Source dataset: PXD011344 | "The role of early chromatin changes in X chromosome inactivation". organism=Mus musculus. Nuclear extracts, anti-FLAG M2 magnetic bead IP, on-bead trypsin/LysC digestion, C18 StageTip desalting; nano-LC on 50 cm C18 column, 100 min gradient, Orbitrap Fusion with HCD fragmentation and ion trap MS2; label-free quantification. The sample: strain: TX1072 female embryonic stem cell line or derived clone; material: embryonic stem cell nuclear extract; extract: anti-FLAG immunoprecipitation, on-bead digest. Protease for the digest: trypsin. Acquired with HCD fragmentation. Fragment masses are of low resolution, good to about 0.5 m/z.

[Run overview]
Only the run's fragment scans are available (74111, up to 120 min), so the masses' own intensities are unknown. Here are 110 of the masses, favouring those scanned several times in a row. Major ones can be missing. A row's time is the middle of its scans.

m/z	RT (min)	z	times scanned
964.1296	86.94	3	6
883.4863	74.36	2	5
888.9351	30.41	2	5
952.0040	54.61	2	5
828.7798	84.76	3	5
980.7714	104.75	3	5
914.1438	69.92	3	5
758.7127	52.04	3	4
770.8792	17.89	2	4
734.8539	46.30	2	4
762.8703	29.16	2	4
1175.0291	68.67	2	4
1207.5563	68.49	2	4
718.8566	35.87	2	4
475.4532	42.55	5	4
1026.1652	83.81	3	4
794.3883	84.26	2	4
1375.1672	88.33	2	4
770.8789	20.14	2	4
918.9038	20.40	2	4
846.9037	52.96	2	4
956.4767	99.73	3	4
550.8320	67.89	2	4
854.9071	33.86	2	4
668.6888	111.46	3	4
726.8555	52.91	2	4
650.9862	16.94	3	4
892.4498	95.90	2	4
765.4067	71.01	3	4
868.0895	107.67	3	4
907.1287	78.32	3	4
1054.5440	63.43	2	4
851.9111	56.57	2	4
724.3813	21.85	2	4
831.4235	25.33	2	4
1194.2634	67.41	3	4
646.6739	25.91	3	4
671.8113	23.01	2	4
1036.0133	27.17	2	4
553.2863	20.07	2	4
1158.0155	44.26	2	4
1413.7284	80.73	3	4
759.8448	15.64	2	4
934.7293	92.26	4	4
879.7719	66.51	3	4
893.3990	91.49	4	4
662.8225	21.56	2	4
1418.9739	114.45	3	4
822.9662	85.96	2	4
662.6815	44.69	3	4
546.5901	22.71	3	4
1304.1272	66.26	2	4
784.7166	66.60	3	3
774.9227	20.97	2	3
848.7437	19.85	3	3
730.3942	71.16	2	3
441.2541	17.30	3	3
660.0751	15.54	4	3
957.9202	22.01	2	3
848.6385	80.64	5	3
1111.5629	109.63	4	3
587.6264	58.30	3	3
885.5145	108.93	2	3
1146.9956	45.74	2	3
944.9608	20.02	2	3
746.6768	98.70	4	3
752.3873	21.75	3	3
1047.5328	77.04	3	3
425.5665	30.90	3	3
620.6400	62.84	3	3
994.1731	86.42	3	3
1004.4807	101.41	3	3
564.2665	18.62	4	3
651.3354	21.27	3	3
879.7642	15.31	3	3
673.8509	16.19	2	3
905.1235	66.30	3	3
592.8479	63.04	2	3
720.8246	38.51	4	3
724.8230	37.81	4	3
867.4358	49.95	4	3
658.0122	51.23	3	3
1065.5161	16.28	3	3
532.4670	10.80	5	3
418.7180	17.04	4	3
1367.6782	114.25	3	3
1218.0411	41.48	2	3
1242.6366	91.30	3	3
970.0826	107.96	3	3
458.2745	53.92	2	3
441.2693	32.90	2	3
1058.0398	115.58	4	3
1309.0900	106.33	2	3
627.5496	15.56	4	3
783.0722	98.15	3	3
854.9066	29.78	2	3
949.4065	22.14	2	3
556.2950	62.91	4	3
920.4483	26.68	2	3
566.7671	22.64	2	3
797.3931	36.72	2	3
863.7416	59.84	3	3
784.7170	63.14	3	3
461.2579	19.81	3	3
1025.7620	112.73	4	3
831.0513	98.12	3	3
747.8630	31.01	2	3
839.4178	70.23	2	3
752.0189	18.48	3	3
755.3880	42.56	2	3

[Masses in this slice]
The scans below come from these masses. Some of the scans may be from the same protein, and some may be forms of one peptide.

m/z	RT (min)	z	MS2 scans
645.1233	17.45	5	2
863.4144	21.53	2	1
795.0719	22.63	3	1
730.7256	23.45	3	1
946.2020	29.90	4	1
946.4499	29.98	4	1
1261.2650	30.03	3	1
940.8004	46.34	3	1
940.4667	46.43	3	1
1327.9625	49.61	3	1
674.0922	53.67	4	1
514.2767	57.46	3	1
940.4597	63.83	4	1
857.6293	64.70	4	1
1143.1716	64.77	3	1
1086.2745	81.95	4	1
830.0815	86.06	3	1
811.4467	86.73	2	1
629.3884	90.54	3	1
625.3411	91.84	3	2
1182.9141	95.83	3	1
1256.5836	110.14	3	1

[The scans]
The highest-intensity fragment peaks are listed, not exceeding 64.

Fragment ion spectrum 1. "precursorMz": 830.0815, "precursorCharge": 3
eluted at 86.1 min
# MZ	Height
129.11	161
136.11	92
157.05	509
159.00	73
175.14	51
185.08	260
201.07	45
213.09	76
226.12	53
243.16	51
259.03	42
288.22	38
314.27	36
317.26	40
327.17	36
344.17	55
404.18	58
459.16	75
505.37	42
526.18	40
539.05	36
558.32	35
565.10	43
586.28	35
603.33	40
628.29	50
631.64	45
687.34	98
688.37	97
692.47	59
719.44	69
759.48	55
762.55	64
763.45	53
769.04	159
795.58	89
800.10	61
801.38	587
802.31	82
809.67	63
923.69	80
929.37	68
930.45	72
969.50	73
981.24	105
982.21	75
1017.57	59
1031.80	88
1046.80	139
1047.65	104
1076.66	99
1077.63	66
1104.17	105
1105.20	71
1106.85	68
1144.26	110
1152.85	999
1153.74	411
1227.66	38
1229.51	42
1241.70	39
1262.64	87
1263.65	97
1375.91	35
Fragment assignments: 317.26 = y3 +GLK, 404.18 = y4 +S, 505.37 = y5 +T, 719.44 = y7 +TI, 1076.66 = y10 +DNK, 1262.64 = y11 +W, 1375.91 = y12 +L, 809.67 = y14++ +IE, 923.69 = y16++ +ID, 981.24 = y17++ +D, 1046.80 = y18++ +M, 1104.17 = y19++ +D, 1152.85 = y20++ +P, 769.04 = y20+++, 801.38 = y21+++ +P, 185.08 = b2 +SP, 129.11 = y1-H2O, 243.16 = y2-NH3, 157.05 = a2, 159.00 = imm. W, 1077.63 = y10 iso1
Candidates: {"SPPDMDIDIELWDNKTITSGLK": "confident"}

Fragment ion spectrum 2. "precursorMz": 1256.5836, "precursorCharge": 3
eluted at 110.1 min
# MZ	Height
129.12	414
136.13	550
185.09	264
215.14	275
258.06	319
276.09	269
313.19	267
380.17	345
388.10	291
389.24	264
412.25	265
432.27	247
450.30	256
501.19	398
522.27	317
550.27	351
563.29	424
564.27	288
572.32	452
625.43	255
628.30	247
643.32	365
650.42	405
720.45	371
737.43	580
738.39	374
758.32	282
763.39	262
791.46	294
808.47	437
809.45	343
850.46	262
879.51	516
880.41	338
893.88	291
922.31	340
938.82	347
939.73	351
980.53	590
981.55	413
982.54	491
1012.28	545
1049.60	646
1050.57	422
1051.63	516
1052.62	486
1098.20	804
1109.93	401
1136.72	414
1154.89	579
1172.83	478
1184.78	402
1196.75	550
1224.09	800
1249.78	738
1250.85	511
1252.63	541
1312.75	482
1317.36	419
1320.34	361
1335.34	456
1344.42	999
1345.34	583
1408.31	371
Fragment assignments: 522.27 = y4, 650.42 = y5 +K, 763.39 = y6 +L, 850.46 = y7 +S, 1049.60 = y9 +AQ, 1249.78 = y11 +SI, 625.43 = y11++, 1012.28 = y18++, 1098.20 = y20++ +GD, 1154.89 = y21++ +I, 1344.42 = y24++ +FEC, 1408.31 = y25++ +Q, 450.30 = b4, 563.29 = b5 +L, 432.27 = b4-H2O, 1050.57 = y9 iso1
Candidates: {"FSQSLQDFQFECIGDAETDDEISIAQSLKEFAR": "probable"}

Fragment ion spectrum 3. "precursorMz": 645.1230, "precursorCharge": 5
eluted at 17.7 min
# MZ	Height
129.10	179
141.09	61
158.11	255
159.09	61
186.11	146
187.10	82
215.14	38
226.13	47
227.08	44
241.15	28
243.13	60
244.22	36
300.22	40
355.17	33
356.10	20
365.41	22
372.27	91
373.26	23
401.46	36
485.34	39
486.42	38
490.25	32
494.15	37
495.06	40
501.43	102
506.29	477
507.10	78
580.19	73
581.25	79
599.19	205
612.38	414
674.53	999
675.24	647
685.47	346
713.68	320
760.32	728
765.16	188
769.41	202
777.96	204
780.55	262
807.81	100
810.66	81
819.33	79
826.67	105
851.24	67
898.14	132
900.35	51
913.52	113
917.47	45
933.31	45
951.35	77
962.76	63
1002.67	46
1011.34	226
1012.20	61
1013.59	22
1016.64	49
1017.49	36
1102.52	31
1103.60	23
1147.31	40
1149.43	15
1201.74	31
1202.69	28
Fragment assignments: 898.14 = y15++, 962.76 = y16++ +E, 1011.34 = y17++ +P, 674.53 = y17+++, 765.16 = y20+++ +DGV, 807.81 = y21+++ +K, 186.11 = b2 +NA, 243.13 = b3 +G, 372.27 = b4 +E, 485.34 = b5 +I, 1102.52 = b11, 1013.59 = b20++, 226.13 = b3-NH3, 355.17 = b4-NH3, 215.14 = a3, 158.11 = a2 or y1-NH3, 599.19 = y15+++ or y9++, 913.52 = y24+++ or b9-NH3, 373.26 = b4 iso1, 1103.60 = b11 iso1
Candidates: {"NAGEIGEMKDGVPEGTQLQAHRNPTYRPR": "confident"}

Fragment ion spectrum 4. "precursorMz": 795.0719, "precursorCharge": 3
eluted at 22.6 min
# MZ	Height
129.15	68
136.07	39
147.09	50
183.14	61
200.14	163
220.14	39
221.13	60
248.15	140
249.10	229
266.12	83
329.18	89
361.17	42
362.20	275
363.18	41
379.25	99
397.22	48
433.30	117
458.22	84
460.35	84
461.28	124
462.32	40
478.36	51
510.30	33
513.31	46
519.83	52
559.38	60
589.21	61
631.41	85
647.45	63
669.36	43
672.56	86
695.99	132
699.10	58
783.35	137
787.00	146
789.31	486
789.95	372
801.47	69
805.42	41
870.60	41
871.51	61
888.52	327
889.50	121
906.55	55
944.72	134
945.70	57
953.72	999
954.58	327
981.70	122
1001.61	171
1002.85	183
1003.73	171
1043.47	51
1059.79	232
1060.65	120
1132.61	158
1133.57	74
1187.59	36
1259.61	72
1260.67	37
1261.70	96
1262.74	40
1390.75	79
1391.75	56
Fragment assignments: 147.09 = y1 +K, 248.15 = y2 +T, 433.30 = y5 +GGA, 906.55 = y10, 1043.47 = y11 +H, 1259.61 = y13 +SE, 699.10 = y14++ +H, 953.72 = y19++, 1002.85 = y20++ +V, 266.12 = b2 +QH, 379.25 = b3 +L, 478.36 = b4 +V, 783.35 = b14++, 129.15 = y1-H2O, 801.47 = y9-H2O, 888.52 = y10-H2O, 513.31 = y11-H2O++, 944.72 = y19-H2O++, 249.10 = b2-NH3, 361.17 = b3-H2O, 362.20 = b3-NH3, 460.35 = b4-H2O, 461.28 = b4-NH3, 1059.79 = y21++ or b21-H2O++, 789.31 = prec-H2O+++, 363.18 = b3-NH3 iso1, 462.32 = b4-NH3 iso1, 889.50 = y10-H2O iso1, 1260.67 = y13 iso1
Candidates: {"QHLVPAEVLHSEHSSGLEGGATK": "confident"}

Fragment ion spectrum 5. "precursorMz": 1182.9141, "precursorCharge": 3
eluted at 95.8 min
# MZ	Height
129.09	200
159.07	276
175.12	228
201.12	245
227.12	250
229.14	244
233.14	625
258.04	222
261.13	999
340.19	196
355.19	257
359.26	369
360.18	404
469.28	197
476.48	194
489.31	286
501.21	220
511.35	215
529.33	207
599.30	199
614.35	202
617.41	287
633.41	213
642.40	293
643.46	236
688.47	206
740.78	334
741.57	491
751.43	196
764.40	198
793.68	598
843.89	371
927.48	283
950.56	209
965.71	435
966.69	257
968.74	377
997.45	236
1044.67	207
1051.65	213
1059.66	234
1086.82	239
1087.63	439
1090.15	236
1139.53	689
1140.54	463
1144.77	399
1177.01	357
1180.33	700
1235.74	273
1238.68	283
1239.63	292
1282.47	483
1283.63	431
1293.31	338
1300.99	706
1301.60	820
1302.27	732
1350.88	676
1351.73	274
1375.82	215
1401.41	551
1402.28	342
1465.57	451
Fragment assignments: 175.12 = y1 +R, 359.26 = y3 +IA, 997.45 = y9, 1139.53 = y11 +AA, 1238.68 = y12 +V, 1375.82 = y13 +H, 688.47 = y13++, 793.68 = y15++ +PL, 843.89 = y16++ +T, 965.71 = y18++ +GW, 1086.82 = y20++ +NE, 1144.77 = y21++ +D, 1180.33 = y22++ +A, 1301.60 = y24++ +NQ, 1350.88 = y25++ +V, 1401.41 = y26++ +T, 1465.57 = y28++ +GA, 261.13 = b2 +FL, 360.18 = b3 +V, 489.31 = b4 +E, 617.41 = b5 +Q, 1059.66 = b10, 1239.63 = b23++, 229.14 = y2-NH3, 599.30 = b5-H2O, 927.48 = b9-H2O, 233.14 = a2, 159.07 = imm. W, 1140.54 = y11 iso1
Candidates: {"FLVEQGATVNQADNEGWTPLHVAASCGYLDIAR picked at isotope +1": "probable"}

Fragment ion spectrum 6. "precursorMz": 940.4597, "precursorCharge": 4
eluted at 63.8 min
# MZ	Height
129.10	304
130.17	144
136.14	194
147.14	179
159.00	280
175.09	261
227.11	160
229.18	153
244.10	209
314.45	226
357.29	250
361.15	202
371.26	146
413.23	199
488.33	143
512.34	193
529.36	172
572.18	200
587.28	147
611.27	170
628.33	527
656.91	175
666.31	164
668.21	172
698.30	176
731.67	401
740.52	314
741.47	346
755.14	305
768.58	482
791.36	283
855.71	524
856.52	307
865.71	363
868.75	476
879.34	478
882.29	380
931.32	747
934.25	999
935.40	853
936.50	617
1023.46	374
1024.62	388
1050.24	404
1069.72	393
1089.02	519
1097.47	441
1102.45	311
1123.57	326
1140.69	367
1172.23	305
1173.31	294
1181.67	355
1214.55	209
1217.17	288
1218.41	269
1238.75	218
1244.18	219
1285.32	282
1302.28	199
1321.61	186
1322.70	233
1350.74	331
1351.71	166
Fragment assignments: none
Candidates: unassigned

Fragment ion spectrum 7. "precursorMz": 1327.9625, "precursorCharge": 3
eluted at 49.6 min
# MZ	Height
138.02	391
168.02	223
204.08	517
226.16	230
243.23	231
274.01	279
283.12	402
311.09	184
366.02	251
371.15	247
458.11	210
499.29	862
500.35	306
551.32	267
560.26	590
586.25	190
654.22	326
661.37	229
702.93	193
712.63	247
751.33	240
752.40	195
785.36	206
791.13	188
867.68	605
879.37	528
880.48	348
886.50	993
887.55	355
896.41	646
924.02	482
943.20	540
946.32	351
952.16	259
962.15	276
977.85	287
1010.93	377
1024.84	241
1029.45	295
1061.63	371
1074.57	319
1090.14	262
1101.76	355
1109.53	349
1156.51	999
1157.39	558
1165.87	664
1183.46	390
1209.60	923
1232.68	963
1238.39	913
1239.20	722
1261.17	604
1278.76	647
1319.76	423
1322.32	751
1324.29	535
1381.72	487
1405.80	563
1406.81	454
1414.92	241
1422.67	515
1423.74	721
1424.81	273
Fragment assignments: 560.26 = y5, 661.37 = y6 +T, 886.50 = y8 +PQ, 1101.76 = y10 +SK, 551.32 = y10++, 702.93 = y13++ +SSE, 1024.84 = y19++, 1165.87 = y22++ +GPE, 1209.60 = y23++ +S, 1324.29 = y25++ +TQ, 1381.72 = y26++ +D, 311.09 = b2 +FY, 654.22 = b5 +SQQ, 896.41 = b7 +NQ, 751.33 = b6-NH3, 283.12 = a2, 1322.32 = prec-H2O+++, 887.55 = y8 iso1
Candidates: {"FYSQQNQPNLDTQSGPESLLNSQ(+0.98)SSESKPQTPSQTK": "unlikely", "FYSQQNQPNLDTQSGPESLLN(+0.98)SQSSESKPQTPSQTK": "unlikely", "FYSQQNQPNLDTQSGPESLLNSQSSESKPQ(+0.98)TPSQTK": "unlikely"}
Same sequence; the site is what is uncertain.

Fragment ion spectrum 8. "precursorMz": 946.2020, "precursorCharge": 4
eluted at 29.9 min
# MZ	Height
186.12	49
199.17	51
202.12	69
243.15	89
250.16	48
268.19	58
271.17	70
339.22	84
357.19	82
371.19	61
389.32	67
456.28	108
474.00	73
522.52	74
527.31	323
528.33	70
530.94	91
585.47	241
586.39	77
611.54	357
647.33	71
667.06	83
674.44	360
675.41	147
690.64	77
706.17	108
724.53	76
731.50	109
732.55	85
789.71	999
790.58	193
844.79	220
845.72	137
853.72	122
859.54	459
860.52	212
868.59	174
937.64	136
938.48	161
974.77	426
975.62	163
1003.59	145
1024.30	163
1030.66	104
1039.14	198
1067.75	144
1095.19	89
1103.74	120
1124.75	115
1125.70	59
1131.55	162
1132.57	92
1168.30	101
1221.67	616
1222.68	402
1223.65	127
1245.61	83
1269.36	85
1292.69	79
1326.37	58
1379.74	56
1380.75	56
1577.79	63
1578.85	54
Fragment assignments: 389.32 = y3 +LEK, 585.47 = y5 +PV, 938.48 = y8 +ESH, 1221.67 = y11 +PSV, 611.54 = y11++, 1292.69 = y12 +A, 1379.74 = y13 +S, 690.64 = y13++, 1577.79 = y15 +PT, 789.71 = y15++, 853.72 = y16++ +Q, 974.77 = y19++ +GNA, 1024.30 = y20++ +V, 1067.75 = y21++ +S, 1168.30 = y23++ +SN, 1269.36 = y25++ +SD, 1326.37 = y26++ +N, 271.17 = b2 +NR, 456.28 = b4 +NA, 527.31 = b5 +A, 674.44 = b6 +F, 731.50 = b7 +G, 859.54 = b8 +Q, 474.00 = b9++ +S, 530.94 = b11++ +GG, 1131.55 = b12 +A, 667.06 = b14++ +NS, 724.53 = b15++ +D, 868.59 = b18++ +SNS, 1039.14 = b22++, 937.64 = b20-H2O++, 243.15 = a2, 1003.59 = b10 or b21++, 1124.75 = y10 or y22++, 1245.61 = b13 or b26++, 528.33 = b5 iso1, 586.39 = y5 iso1, 675.41 = b6 iso1, 860.52 = b8 iso1, 1132.57 = b12 iso1, 1222.68 = y11 iso1, 1380.75 = y13 iso1, 1578.85 = y15 iso1
Candidates: {"NRNAAFGQSGGANSDSNSVGNAQPTSAPSVESHPVLEK": "confident"}

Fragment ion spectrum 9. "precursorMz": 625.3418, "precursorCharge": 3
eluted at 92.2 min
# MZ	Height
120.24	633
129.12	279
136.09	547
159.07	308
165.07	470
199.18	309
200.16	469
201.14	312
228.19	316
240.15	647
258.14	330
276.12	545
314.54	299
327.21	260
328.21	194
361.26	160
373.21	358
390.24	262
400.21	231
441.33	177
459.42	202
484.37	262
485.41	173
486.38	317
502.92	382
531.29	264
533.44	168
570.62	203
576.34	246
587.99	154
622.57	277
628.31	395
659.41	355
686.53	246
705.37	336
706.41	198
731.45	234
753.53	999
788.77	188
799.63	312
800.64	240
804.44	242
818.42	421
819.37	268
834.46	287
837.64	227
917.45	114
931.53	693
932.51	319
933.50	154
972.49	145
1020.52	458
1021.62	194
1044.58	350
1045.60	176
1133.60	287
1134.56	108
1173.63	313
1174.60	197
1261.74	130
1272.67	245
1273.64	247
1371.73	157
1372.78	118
Fragment assignments: 705.37 = y5, 818.42 = y6 +I, 931.53 = y7 +L, 1044.58 = y8 +I, 1173.63 = y9 +E, 1272.67 = y10 +V, 1371.73 = y11 +V, 686.53 = y11++, 390.24 = b3 +FQN, 129.12 = y1-H2O, 373.21 = b3-NH3, 258.14 = b2-H2O or y2-H2O, 276.12 = y2 or b2, 120.24 = imm. F, 136.09 = imm. Y, 706.41 = y5 iso1, 819.37 = y6 iso1, 932.51 = y7 iso1, 1045.60 = y8 iso1, 1174.60 = y9 iso1, 1273.64 = y10 iso1, 1372.78 = y11 iso1
Candidates: {"FQNIVVEILIEHYEK": "confident"}

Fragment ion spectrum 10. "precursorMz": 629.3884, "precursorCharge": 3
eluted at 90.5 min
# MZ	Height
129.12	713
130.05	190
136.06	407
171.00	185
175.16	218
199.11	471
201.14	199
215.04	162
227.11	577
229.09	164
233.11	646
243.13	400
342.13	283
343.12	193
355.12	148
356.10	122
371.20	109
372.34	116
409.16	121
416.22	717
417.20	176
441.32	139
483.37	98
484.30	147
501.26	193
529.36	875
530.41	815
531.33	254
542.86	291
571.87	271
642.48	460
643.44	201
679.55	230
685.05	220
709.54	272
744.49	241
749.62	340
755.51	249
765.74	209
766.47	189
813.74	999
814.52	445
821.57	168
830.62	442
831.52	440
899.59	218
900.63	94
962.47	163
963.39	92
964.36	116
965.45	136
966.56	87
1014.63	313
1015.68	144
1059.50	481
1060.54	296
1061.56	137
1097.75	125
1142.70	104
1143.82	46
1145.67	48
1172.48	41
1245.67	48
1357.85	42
Fragment assignments: 175.16 = y1 +R, 416.22 = y4 +GAL, 529.36 = y5 +I, 642.48 = y6 +L, 755.51 = y7 +L, 899.59 = y9 +GS, 1014.63 = y10 +D, 1142.70 = y11 +K, 571.87 = y11++, 685.05 = y13++ +LL, 749.62 = y14++ +E, 813.74 = y15++ +K, 542.86 = y15+++, 744.49 = b6, 1357.85 = b12, 679.55 = b12++, 441.32 = y9-H2O++, 243.13 = b2-H2O, 371.20 = b3-H2O, 501.26 = b4-NH3, 233.11 = a2, 417.20 = y4 iso1, 643.44 = y6 iso1, 900.63 = y9 iso1, 1015.68 = y10 iso1, 1143.82 = y11 iso1
Candidates: {"FIKELLKDGSLLIGALR": "confident"}

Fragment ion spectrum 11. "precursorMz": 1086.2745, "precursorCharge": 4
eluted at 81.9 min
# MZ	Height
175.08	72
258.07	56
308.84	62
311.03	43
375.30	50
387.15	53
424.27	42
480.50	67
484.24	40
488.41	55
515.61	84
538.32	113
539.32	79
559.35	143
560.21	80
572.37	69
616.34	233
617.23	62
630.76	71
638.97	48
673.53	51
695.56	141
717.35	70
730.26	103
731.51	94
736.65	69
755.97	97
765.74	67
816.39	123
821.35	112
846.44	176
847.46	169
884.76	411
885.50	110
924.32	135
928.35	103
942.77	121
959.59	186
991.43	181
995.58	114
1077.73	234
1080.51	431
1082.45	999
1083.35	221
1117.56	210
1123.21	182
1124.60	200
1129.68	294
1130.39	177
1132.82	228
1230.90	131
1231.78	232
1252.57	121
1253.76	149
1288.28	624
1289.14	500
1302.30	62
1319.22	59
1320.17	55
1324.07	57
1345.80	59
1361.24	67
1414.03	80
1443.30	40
Fragment assignments: 175.08 = y1 +R, 375.30 = y3 +LS, 488.41 = y4 +I, 616.34 = y5 +K, 308.84 = y5++, 731.51 = y6 +D, 846.44 = y7 +D, 959.59 = y8 +I, 480.50 = y8++, 1117.56 = y10 +SA, 559.35 = y10++, 1345.80 = y12 +DL, 673.53 = y12++, 884.76 = y16++, 1253.76 = y23++, 1319.22 = y24++ +M, 942.77 = y26+++ +ST, 717.35 = b6, 816.39 = b7 +V, 638.97 = b12++, 695.56 = b13++ +L, 1230.90 = b23++, 821.35 = b23+++, 1288.28 = b24++ +N, 484.24 = b4-H2O, 1132.82 = y21++ or y32+++, 617.23 = y5 iso1
Candidates: {"SREESQVMGTGNLQSTMLEGHGMNPPDLDLSAIDDKILSR": "confident"}

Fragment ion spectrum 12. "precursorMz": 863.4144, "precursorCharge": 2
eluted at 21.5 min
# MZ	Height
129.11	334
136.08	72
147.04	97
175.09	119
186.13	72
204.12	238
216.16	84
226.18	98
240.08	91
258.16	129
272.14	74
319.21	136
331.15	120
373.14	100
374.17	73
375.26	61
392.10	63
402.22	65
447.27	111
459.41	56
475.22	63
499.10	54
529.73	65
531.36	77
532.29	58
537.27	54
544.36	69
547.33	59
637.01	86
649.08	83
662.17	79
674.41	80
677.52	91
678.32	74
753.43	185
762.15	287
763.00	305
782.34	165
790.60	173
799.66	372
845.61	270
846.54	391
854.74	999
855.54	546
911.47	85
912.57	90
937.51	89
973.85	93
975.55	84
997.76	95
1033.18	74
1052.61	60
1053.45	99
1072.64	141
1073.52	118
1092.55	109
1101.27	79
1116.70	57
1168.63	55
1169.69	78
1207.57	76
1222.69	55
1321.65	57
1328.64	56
Fragment assignments: 147.04 = y1 +K, 204.12 = y2 +G, 319.21 = y3 +D, 447.27 = y4 +K, 674.41 = y6 +LN, 1092.55 = y9 +FRD, 1207.57 = y10 +D, 1321.65 = y11 +N, 258.16 = b2 +EQ, 937.51 = b7, 1052.61 = b8 +D, 129.11 = y1-H2O, 186.13 = y2-H2O, 544.36 = y5-NH3, 240.08 = b2-H2O, 854.74 = prec-H2O++
Candidates: {"EQFNDFRDLNKDGK": "confident"}

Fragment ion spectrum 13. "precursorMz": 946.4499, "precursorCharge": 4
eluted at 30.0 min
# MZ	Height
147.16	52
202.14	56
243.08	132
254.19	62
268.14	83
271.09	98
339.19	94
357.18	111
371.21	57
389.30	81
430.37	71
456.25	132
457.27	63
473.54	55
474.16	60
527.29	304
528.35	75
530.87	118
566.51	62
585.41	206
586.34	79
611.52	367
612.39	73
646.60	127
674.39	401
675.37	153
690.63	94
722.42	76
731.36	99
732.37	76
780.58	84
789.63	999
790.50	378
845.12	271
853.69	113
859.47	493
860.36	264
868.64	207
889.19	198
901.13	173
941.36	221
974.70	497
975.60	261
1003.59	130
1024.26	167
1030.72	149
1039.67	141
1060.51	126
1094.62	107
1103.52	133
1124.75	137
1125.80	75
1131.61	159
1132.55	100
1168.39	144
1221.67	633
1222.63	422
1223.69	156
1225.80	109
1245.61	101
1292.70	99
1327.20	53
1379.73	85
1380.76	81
Fragment assignments: 147.16 = y1 +K, 389.30 = y3 +LE, 585.41 = y5 +PV, 722.42 = y6 +H, 1221.67 = y11, 611.52 = y11++, 1292.70 = y12 +A, 1379.73 = y13 +S, 690.63 = y13++, 789.63 = y15++ +PT, 853.69 = y16++ +Q, 889.19 = y17++ +A, 974.70 = y19++ +GN, 1024.26 = y20++ +V, 1168.39 = y23++ +SNS, 1225.80 = y24++ +D, 271.09 = b2 +NR, 456.25 = b4 +NA, 527.29 = b5 +A, 674.39 = b6 +F, 731.36 = b7 +G, 859.47 = b8 +Q, 430.37 = b8++, 1060.51 = b11 +SGG, 530.87 = b11++, 1131.61 = b12 +A, 566.51 = b12++, 868.64 = b18++, 371.21 = y3-H2O, 254.19 = b2-NH3, 357.18 = a3 or b7-H2O++, 1003.59 = b10 or b21++, 1124.75 = y22++ or y10, 1245.61 = b13 or b26++, 528.35 = b5 iso1, 586.34 = y5 iso1, 675.37 = b6 iso1, 860.36 = b8 iso1, 1132.55 = b12 iso1, 1222.63 = y11 iso1, 1380.76 = y13 iso1
Candidates: {"NRNAAFGQSGGANSDSNSVGNAQPTSAPSVESHPVLEK picked at isotope +1": "possible", "NRNAAFGQSGGANSDSN(+0.98)SVGNAQPTSAPSVESHPVLEK": "unlikely", "NRNAAFGQSGGANSDSNSVGN(+0.98)AQPTSAPSVESHPVLEK": "unlikely", "NRNAAFGQSGGAN(+0.98)SDSNSVGNAQPTSAPSVESHPVLEK": "unlikely"}

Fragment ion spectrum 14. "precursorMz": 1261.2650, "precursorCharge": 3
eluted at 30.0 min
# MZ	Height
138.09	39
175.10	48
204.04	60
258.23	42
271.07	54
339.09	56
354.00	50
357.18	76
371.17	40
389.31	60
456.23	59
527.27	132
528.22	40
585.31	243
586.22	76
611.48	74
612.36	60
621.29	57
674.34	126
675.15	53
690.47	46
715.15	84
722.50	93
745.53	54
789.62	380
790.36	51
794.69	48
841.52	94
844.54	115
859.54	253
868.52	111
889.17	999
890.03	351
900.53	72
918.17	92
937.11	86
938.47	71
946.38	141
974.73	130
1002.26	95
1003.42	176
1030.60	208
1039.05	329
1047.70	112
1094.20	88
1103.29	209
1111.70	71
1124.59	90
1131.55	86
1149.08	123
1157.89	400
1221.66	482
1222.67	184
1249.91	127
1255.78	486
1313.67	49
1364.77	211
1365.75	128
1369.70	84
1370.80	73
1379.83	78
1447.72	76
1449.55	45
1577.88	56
The same neutral mass as scan 8, at another charge and at about the same time. Shared peaks include scan 8's y8, y11, y11++, y13, y13++, y15, y15++ and y19++.
Fragment assignments: 389.31 = y3 +LEK, 585.31 = y5 +PV, 722.50 = y6 +H, 938.47 = y8 +ES, 1221.66 = y11 +PSV, 611.48 = y11++, 1379.83 = y13 +SA, 690.47 = y13++, 1577.88 = y15 +PT, 789.62 = y15++, 889.17 = y17++ +AQ, 974.73 = y19++ +GN, 271.07 = b2 +NR, 456.23 = b4 +NA, 527.27 = b5 +A, 674.34 = b6 +F, 859.54 = b8 +GQ, 1131.55 = b12, 1447.72 = b15 +NSD, 868.52 = b18++ +SNS, 918.17 = b19++ +V, 1039.05 = b22++ +GNA, 1103.29 = b23++ +Q, 258.23 = y2-H2O, 371.17 = y3-H2O, 841.52 = b8-H2O, 1094.20 = b23-H2O++, 357.18 = a3, 1003.42 = b10 or b21++, 1124.59 = y10 or y22++, 528.22 = b5 iso1, 586.22 = y5 iso1, 675.15 = b6 iso1, 1222.67 = y11 iso1
Candidates: {"NRNAAFGQSGGANSDSNSVGNAQPTSAPSVESHPVLEK": "confident"}

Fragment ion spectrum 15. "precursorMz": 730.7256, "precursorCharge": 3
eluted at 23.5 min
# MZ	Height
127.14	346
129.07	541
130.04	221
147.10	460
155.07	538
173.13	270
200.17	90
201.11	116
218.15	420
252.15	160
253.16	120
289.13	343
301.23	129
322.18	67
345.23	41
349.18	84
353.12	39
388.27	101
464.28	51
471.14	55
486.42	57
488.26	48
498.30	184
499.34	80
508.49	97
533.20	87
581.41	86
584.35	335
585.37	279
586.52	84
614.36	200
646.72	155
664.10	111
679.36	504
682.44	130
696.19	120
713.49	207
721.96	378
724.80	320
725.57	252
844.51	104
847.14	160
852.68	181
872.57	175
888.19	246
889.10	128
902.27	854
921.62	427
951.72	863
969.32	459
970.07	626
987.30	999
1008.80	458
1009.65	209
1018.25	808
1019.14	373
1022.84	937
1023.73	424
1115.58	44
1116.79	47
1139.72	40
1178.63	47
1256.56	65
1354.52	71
Fragment assignments: 147.10 = y1 +K, 218.15 = y2 +A, 289.13 = y3 +A, 388.27 = y4 +V, 847.14 = y17++, 498.30 = b4, 844.51 = b8, 508.49 = b10++ +NG, 1178.63 = b11 +Y, 488.26 = b13+++ +QR, 852.68 = b16++ +PGS, 902.27 = b17++ +V, 951.72 = b18++ +V, 987.30 = b19++ +A, 1022.84 = b20++ +A, 129.07 = y1-H2O, 200.17 = y2-H2O, 201.11 = y2-NH3, 614.36 = y7-NH3, 252.15 = b2-H2O, 724.80 = prec-H2O+++, 499.34 = b4 iso1
Candidates: {"LRLDTASSNGYQRPGSVVAAK": "probable"}

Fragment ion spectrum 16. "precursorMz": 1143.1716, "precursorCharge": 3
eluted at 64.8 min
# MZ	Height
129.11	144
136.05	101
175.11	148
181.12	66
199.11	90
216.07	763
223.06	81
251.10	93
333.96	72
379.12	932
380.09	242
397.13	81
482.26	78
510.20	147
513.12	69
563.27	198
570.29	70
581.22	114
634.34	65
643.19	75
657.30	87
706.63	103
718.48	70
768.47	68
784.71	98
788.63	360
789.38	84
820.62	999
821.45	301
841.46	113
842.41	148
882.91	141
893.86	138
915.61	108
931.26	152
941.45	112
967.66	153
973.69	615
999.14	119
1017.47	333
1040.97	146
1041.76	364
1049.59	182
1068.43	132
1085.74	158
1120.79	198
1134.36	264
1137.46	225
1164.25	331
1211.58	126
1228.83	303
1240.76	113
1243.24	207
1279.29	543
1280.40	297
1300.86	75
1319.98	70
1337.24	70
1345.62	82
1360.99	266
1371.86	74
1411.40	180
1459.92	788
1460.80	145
Fragment assignments: 175.11 = y1 +R, 657.30 = y6, 999.14 = y16++, 1049.59 = y17++ +T, 1120.79 = y19++ +AA, 1164.25 = y20++ +S, 1228.83 = y21++ +E, 1279.29 = y22++ +T, 1360.99 = y23++ +Y, 1411.40 = y24++ +T, 941.45 = y24+++, 1459.92 = y25++ +P, 973.69 = y25+++, 1017.47 = y26+++ +M, 216.07 = b2 +SQ, 379.12 = b3 +Y, 510.20 = b4 +M, 915.61 = y8-H2O, 199.11 = b2-NH3, 482.26 = a4, 1137.46 = prec-H2O+++, 136.05 = imm. Y, 380.09 = b3 iso1
Candidates: {"SQYMPTYTESAATYMEHERDCYIPTVQGR": "confident"}

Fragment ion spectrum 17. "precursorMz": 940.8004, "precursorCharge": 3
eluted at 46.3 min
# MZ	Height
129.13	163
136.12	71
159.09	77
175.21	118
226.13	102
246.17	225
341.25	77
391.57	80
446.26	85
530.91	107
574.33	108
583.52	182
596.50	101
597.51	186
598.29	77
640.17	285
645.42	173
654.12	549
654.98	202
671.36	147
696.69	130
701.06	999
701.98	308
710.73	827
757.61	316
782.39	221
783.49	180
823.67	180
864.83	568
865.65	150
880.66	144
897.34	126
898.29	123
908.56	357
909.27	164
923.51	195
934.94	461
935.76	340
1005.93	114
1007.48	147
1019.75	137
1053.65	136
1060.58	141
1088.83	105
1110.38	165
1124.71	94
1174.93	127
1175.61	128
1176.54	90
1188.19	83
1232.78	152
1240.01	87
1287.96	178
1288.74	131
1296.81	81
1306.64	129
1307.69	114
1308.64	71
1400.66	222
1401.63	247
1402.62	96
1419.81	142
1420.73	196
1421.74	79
Fragment assignments: 175.21 = y1 +R, 246.17 = y2 +A, 446.26 = y4 +AE, 574.33 = y5 +Q, 645.42 = y6 +A, 782.39 = y7 +H, 897.34 = y8 +D, 1060.58 = y9 +Y, 530.91 = y9++, 1175.61 = y10 +D, 1400.66 = y12 +PQ, 701.06 = y12++, 757.61 = y13++ +L, 1053.65 = y17++, 1110.38 = y18++ +I, 1174.93 = y19++ +E, 864.83 = y21+++ +KD, 1007.48 = b8, 597.51 = b9++ +W, 1306.64 = b10 +I, 654.12 = b10++, 1419.81 = b11 +L, 710.73 = b11++, 880.66 = b14++ +PQD, 1019.75 = b16++ +YD, 1287.96 = b21++, 136.12 = imm. Y, 159.09 = imm. W, 1176.54 = y10 iso1, 1307.69 = b10 iso1
Candidates: {"LDKDEIRHWILPQDYDHAQAEAR picked at isotope +1": "possible", "LDKDEIRHWILPQ(+0.98)DYDHAQAEAR": "possible"}

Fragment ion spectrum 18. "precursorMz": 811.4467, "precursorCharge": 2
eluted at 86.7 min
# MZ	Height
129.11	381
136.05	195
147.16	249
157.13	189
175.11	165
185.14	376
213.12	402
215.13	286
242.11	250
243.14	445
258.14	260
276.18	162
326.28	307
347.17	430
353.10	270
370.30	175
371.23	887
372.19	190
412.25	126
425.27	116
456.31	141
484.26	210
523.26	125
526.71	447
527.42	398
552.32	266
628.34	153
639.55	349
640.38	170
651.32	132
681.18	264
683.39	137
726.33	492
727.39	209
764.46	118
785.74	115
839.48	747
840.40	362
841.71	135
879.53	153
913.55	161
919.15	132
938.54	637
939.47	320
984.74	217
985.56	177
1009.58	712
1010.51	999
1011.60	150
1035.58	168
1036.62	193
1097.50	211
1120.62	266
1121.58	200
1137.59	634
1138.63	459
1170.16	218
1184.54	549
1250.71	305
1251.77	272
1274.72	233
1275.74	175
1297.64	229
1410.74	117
Fragment assignments: 147.16 = y1 +K, 276.18 = y2 +E, 552.32 = y4 +YL, 639.55 = y5 +S, 726.33 = y6 +S, 839.48 = y7 +L, 938.54 = y8 +V, 1009.58 = y9 +A, 1137.59 = y10 +Q, 1250.71 = y11 +L, 243.14 = b2 +LE, 371.23 = b3 +Q, 484.26 = b4 +L, 683.39 = b6 +QA, 129.11 = y1-H2O, 258.14 = y2-H2O, 1120.62 = y10-NH3, 353.10 = b3-H2O, 764.46 = b7-H2O, 215.13 = a2, 456.31 = a4, 136.05 = imm. Y, 640.38 = y5 iso1, 727.39 = y6 iso1, 840.40 = y7 iso1, 939.47 = y8 iso1, 1121.58 = y10-NH3 iso1, 1138.63 = y10 iso1, 1251.77 = y11 iso1
Candidates: {"LEQLQAVLSSYLEK picked at isotope +1": "probable"}

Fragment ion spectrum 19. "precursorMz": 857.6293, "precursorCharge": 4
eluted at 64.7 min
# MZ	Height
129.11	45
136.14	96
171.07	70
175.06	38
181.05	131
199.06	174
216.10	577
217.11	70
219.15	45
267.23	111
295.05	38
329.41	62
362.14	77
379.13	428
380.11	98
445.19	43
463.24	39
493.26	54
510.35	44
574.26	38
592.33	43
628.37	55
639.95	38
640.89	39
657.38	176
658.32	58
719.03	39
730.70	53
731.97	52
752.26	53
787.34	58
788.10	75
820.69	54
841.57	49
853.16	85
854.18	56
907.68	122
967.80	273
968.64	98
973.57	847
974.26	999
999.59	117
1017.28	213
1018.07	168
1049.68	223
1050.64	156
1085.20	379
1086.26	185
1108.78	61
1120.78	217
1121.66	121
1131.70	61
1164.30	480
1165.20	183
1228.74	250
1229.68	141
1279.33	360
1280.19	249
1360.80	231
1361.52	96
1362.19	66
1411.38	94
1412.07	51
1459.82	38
The same neutral mass as scan 16, in a different charge state and at about the same time. Recurring here: scan 16's y20++, y21++, y22++, y23++, y24++, y25++, y25+++ and y26+++.
Fragment assignments: 175.06 = y1 +R, 657.38 = y6, 329.41 = y6++, 719.03 = y12++, 787.34 = y13++ +H, 1049.68 = y17++, 1085.20 = y18++ +A, 1120.78 = y19++ +A, 1164.30 = y20++ +S, 1228.74 = y21++ +E, 1279.33 = y22++ +T, 1360.80 = y23++ +Y, 907.68 = y23+++, 1411.38 = y24++ +T, 1459.82 = y25++ +P, 973.57 = y25+++, 1017.28 = y26+++ +M, 216.10 = b2 +SQ, 379.13 = b3 +Y, 510.35 = b4 +M, 199.06 = b2-NH3, 362.14 = b3-NH3, 493.26 = b4-NH3, 181.05 = y3++ or b3-H2O++, 136.14 = imm. Y, 380.11 = b3 iso1, 658.32 = y6 iso1
Candidates: {"SQYMPTYTESAATYMEHERDCYIPTVQGR": "confident"}

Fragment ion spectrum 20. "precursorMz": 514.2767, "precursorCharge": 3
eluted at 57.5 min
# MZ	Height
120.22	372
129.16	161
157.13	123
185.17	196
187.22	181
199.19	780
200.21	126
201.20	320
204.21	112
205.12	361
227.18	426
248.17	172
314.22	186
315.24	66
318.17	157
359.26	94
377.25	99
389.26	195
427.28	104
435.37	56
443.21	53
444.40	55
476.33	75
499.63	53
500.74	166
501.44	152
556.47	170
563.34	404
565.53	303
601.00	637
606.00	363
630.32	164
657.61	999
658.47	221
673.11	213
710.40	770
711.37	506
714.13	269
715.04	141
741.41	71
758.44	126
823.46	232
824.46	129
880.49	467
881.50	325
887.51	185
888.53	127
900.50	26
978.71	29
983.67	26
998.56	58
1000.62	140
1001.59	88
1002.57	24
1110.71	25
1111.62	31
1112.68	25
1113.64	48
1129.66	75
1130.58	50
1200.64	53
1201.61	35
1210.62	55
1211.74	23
Fragment assignments: none
Candidates: no reliable match

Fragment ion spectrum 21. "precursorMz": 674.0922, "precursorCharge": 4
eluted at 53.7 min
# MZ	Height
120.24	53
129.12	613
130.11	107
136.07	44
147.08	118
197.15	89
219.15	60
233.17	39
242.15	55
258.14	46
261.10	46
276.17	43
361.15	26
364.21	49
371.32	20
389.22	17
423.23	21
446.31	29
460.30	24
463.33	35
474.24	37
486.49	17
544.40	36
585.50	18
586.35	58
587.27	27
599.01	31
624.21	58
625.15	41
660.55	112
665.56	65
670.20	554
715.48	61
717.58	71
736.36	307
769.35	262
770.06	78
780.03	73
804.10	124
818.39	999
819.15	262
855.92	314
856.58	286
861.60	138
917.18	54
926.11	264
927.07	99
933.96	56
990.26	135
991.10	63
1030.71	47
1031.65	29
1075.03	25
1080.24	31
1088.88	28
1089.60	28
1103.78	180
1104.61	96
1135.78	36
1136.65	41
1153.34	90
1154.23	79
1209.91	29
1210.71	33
Fragment assignments: none
Candidates: unknown

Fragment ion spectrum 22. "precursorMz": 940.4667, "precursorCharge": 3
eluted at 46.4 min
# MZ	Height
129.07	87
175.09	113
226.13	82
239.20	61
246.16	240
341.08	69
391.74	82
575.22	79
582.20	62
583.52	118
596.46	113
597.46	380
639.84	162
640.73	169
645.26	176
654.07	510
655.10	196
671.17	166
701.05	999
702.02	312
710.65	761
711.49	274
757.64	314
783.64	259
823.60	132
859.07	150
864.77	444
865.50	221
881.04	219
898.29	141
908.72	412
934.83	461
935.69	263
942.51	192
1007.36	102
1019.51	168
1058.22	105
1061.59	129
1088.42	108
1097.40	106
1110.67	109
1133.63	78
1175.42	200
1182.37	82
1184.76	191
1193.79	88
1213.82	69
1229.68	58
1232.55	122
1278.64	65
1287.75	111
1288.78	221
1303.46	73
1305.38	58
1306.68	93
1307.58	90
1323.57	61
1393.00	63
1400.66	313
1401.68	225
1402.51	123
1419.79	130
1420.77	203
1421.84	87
Fragment assignments: 175.09 = y1 +R, 246.16 = y2 +A, 645.26 = y6, 391.74 = y7++ +H, 1175.42 = y10 +DYD, 1303.46 = y11 +Q, 1400.66 = y12 +P, 701.05 = y12++, 757.64 = y13++ +L, 783.64 = y19+++, 1232.55 = y20++ +D, 864.77 = y21+++ +K, 1007.36 = b8, 1193.79 = b9 +W, 597.46 = b9++, 1306.68 = b10 +I, 654.07 = b10++, 1419.79 = b11 +L, 710.65 = b11++, 1019.51 = b16++, 1088.42 = b17++ +H, 1287.75 = b21++, 1323.57 = b22++ +A, 1288.78 = b10-H2O, 934.83 = prec-H2O+++, 1307.58 = b10 iso1, 1401.68 = y12 iso1
Candidates: {"LDKDEIRHWILPQDYDHAQAEAR": "confident"}

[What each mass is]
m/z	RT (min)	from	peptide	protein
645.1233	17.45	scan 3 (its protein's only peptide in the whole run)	NAGEIGEMKDGVPEGTQLQAHRNPTYRPR	Ybx3 (or a close relative) (rests on one peptide)
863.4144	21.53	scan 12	EQFNDFRDLNKDGK	Rcn1
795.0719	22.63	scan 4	QHLVPAEVLHSEHSSGLEGGATK	Ddx31
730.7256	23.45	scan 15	LRLDTASSNGYQRPGSVVAAK	Arhgap42
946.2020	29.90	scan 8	NRNAAFGQSGGANSDSNSVGNAQPTSAPSVESHPVLEK	Ythdf1
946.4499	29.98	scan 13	NRNAAFGQSGGANSDSNSVGNAQPTSAPSVESHPVLEK picked at isotope +1 (modification uncertain)	Ythdf1
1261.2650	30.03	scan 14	NRNAAFGQSGGANSDSNSVGNAQPTSAPSVESHPVLEK	Ythdf1
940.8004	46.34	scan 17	LDKDEIRHWILPQDYDHAQAEAR picked at isotope +1 (modification uncertain)	Rcn1
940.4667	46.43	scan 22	LDKDEIRHWILPQDYDHAQAEAR	Rcn1
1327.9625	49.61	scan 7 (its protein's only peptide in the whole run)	FYSQQNQPNLDTQSGPESLLNSQ(+0.98)SSESKPQTPSQTK (only a guess)	Zmym3, if the peptide is right (rests on one peptide)
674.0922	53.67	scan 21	unassigned	-
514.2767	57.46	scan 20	unassigned	-
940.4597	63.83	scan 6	unassigned	-
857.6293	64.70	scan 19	SQYMPTYTESAATYMEHERDCYIPTVQGR	Bclaf3
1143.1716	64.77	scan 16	SQYMPTYTESAATYMEHERDCYIPTVQGR	Bclaf3
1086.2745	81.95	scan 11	SREESQVMGTGNLQSTMLEGHGMNPPDLDLSAIDDKILSR	Haus8
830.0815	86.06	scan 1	SPPDMDIDIELWDNKTITSGLK	Arhgap42
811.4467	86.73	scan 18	LEQLQAVLSSYLEK picked at isotope +1	Wdr18
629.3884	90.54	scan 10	FIKELLKDGSLLIGALR	Arhgap42
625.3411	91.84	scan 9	FQNIVVEILIEHYEK	Arhgap42
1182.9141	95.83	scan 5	FLVEQGATVNQADNEGWTPLHVAASCGYLDIAR picked at isotope +1	Ppp1r12c
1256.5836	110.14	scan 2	FSQSLQDFQFECIGDAETDDEISIAQSLKEFAR	Arhgap42

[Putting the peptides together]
- Scans 1, 2, 9, 10 and 15: 5 peptides of Rho GTPase-activating protein 42 (Arhgap42, B2RQE8). These scans cover residues 35-51, 60-92, 403-424, 522-536 and 749-769 of its 841 residues.
- Scans 12, 17 and 22: 2 peptides of Reticulocalbin-1 (Rcn1, Q05186). These scans cover residues 244-280 of its 325 residues.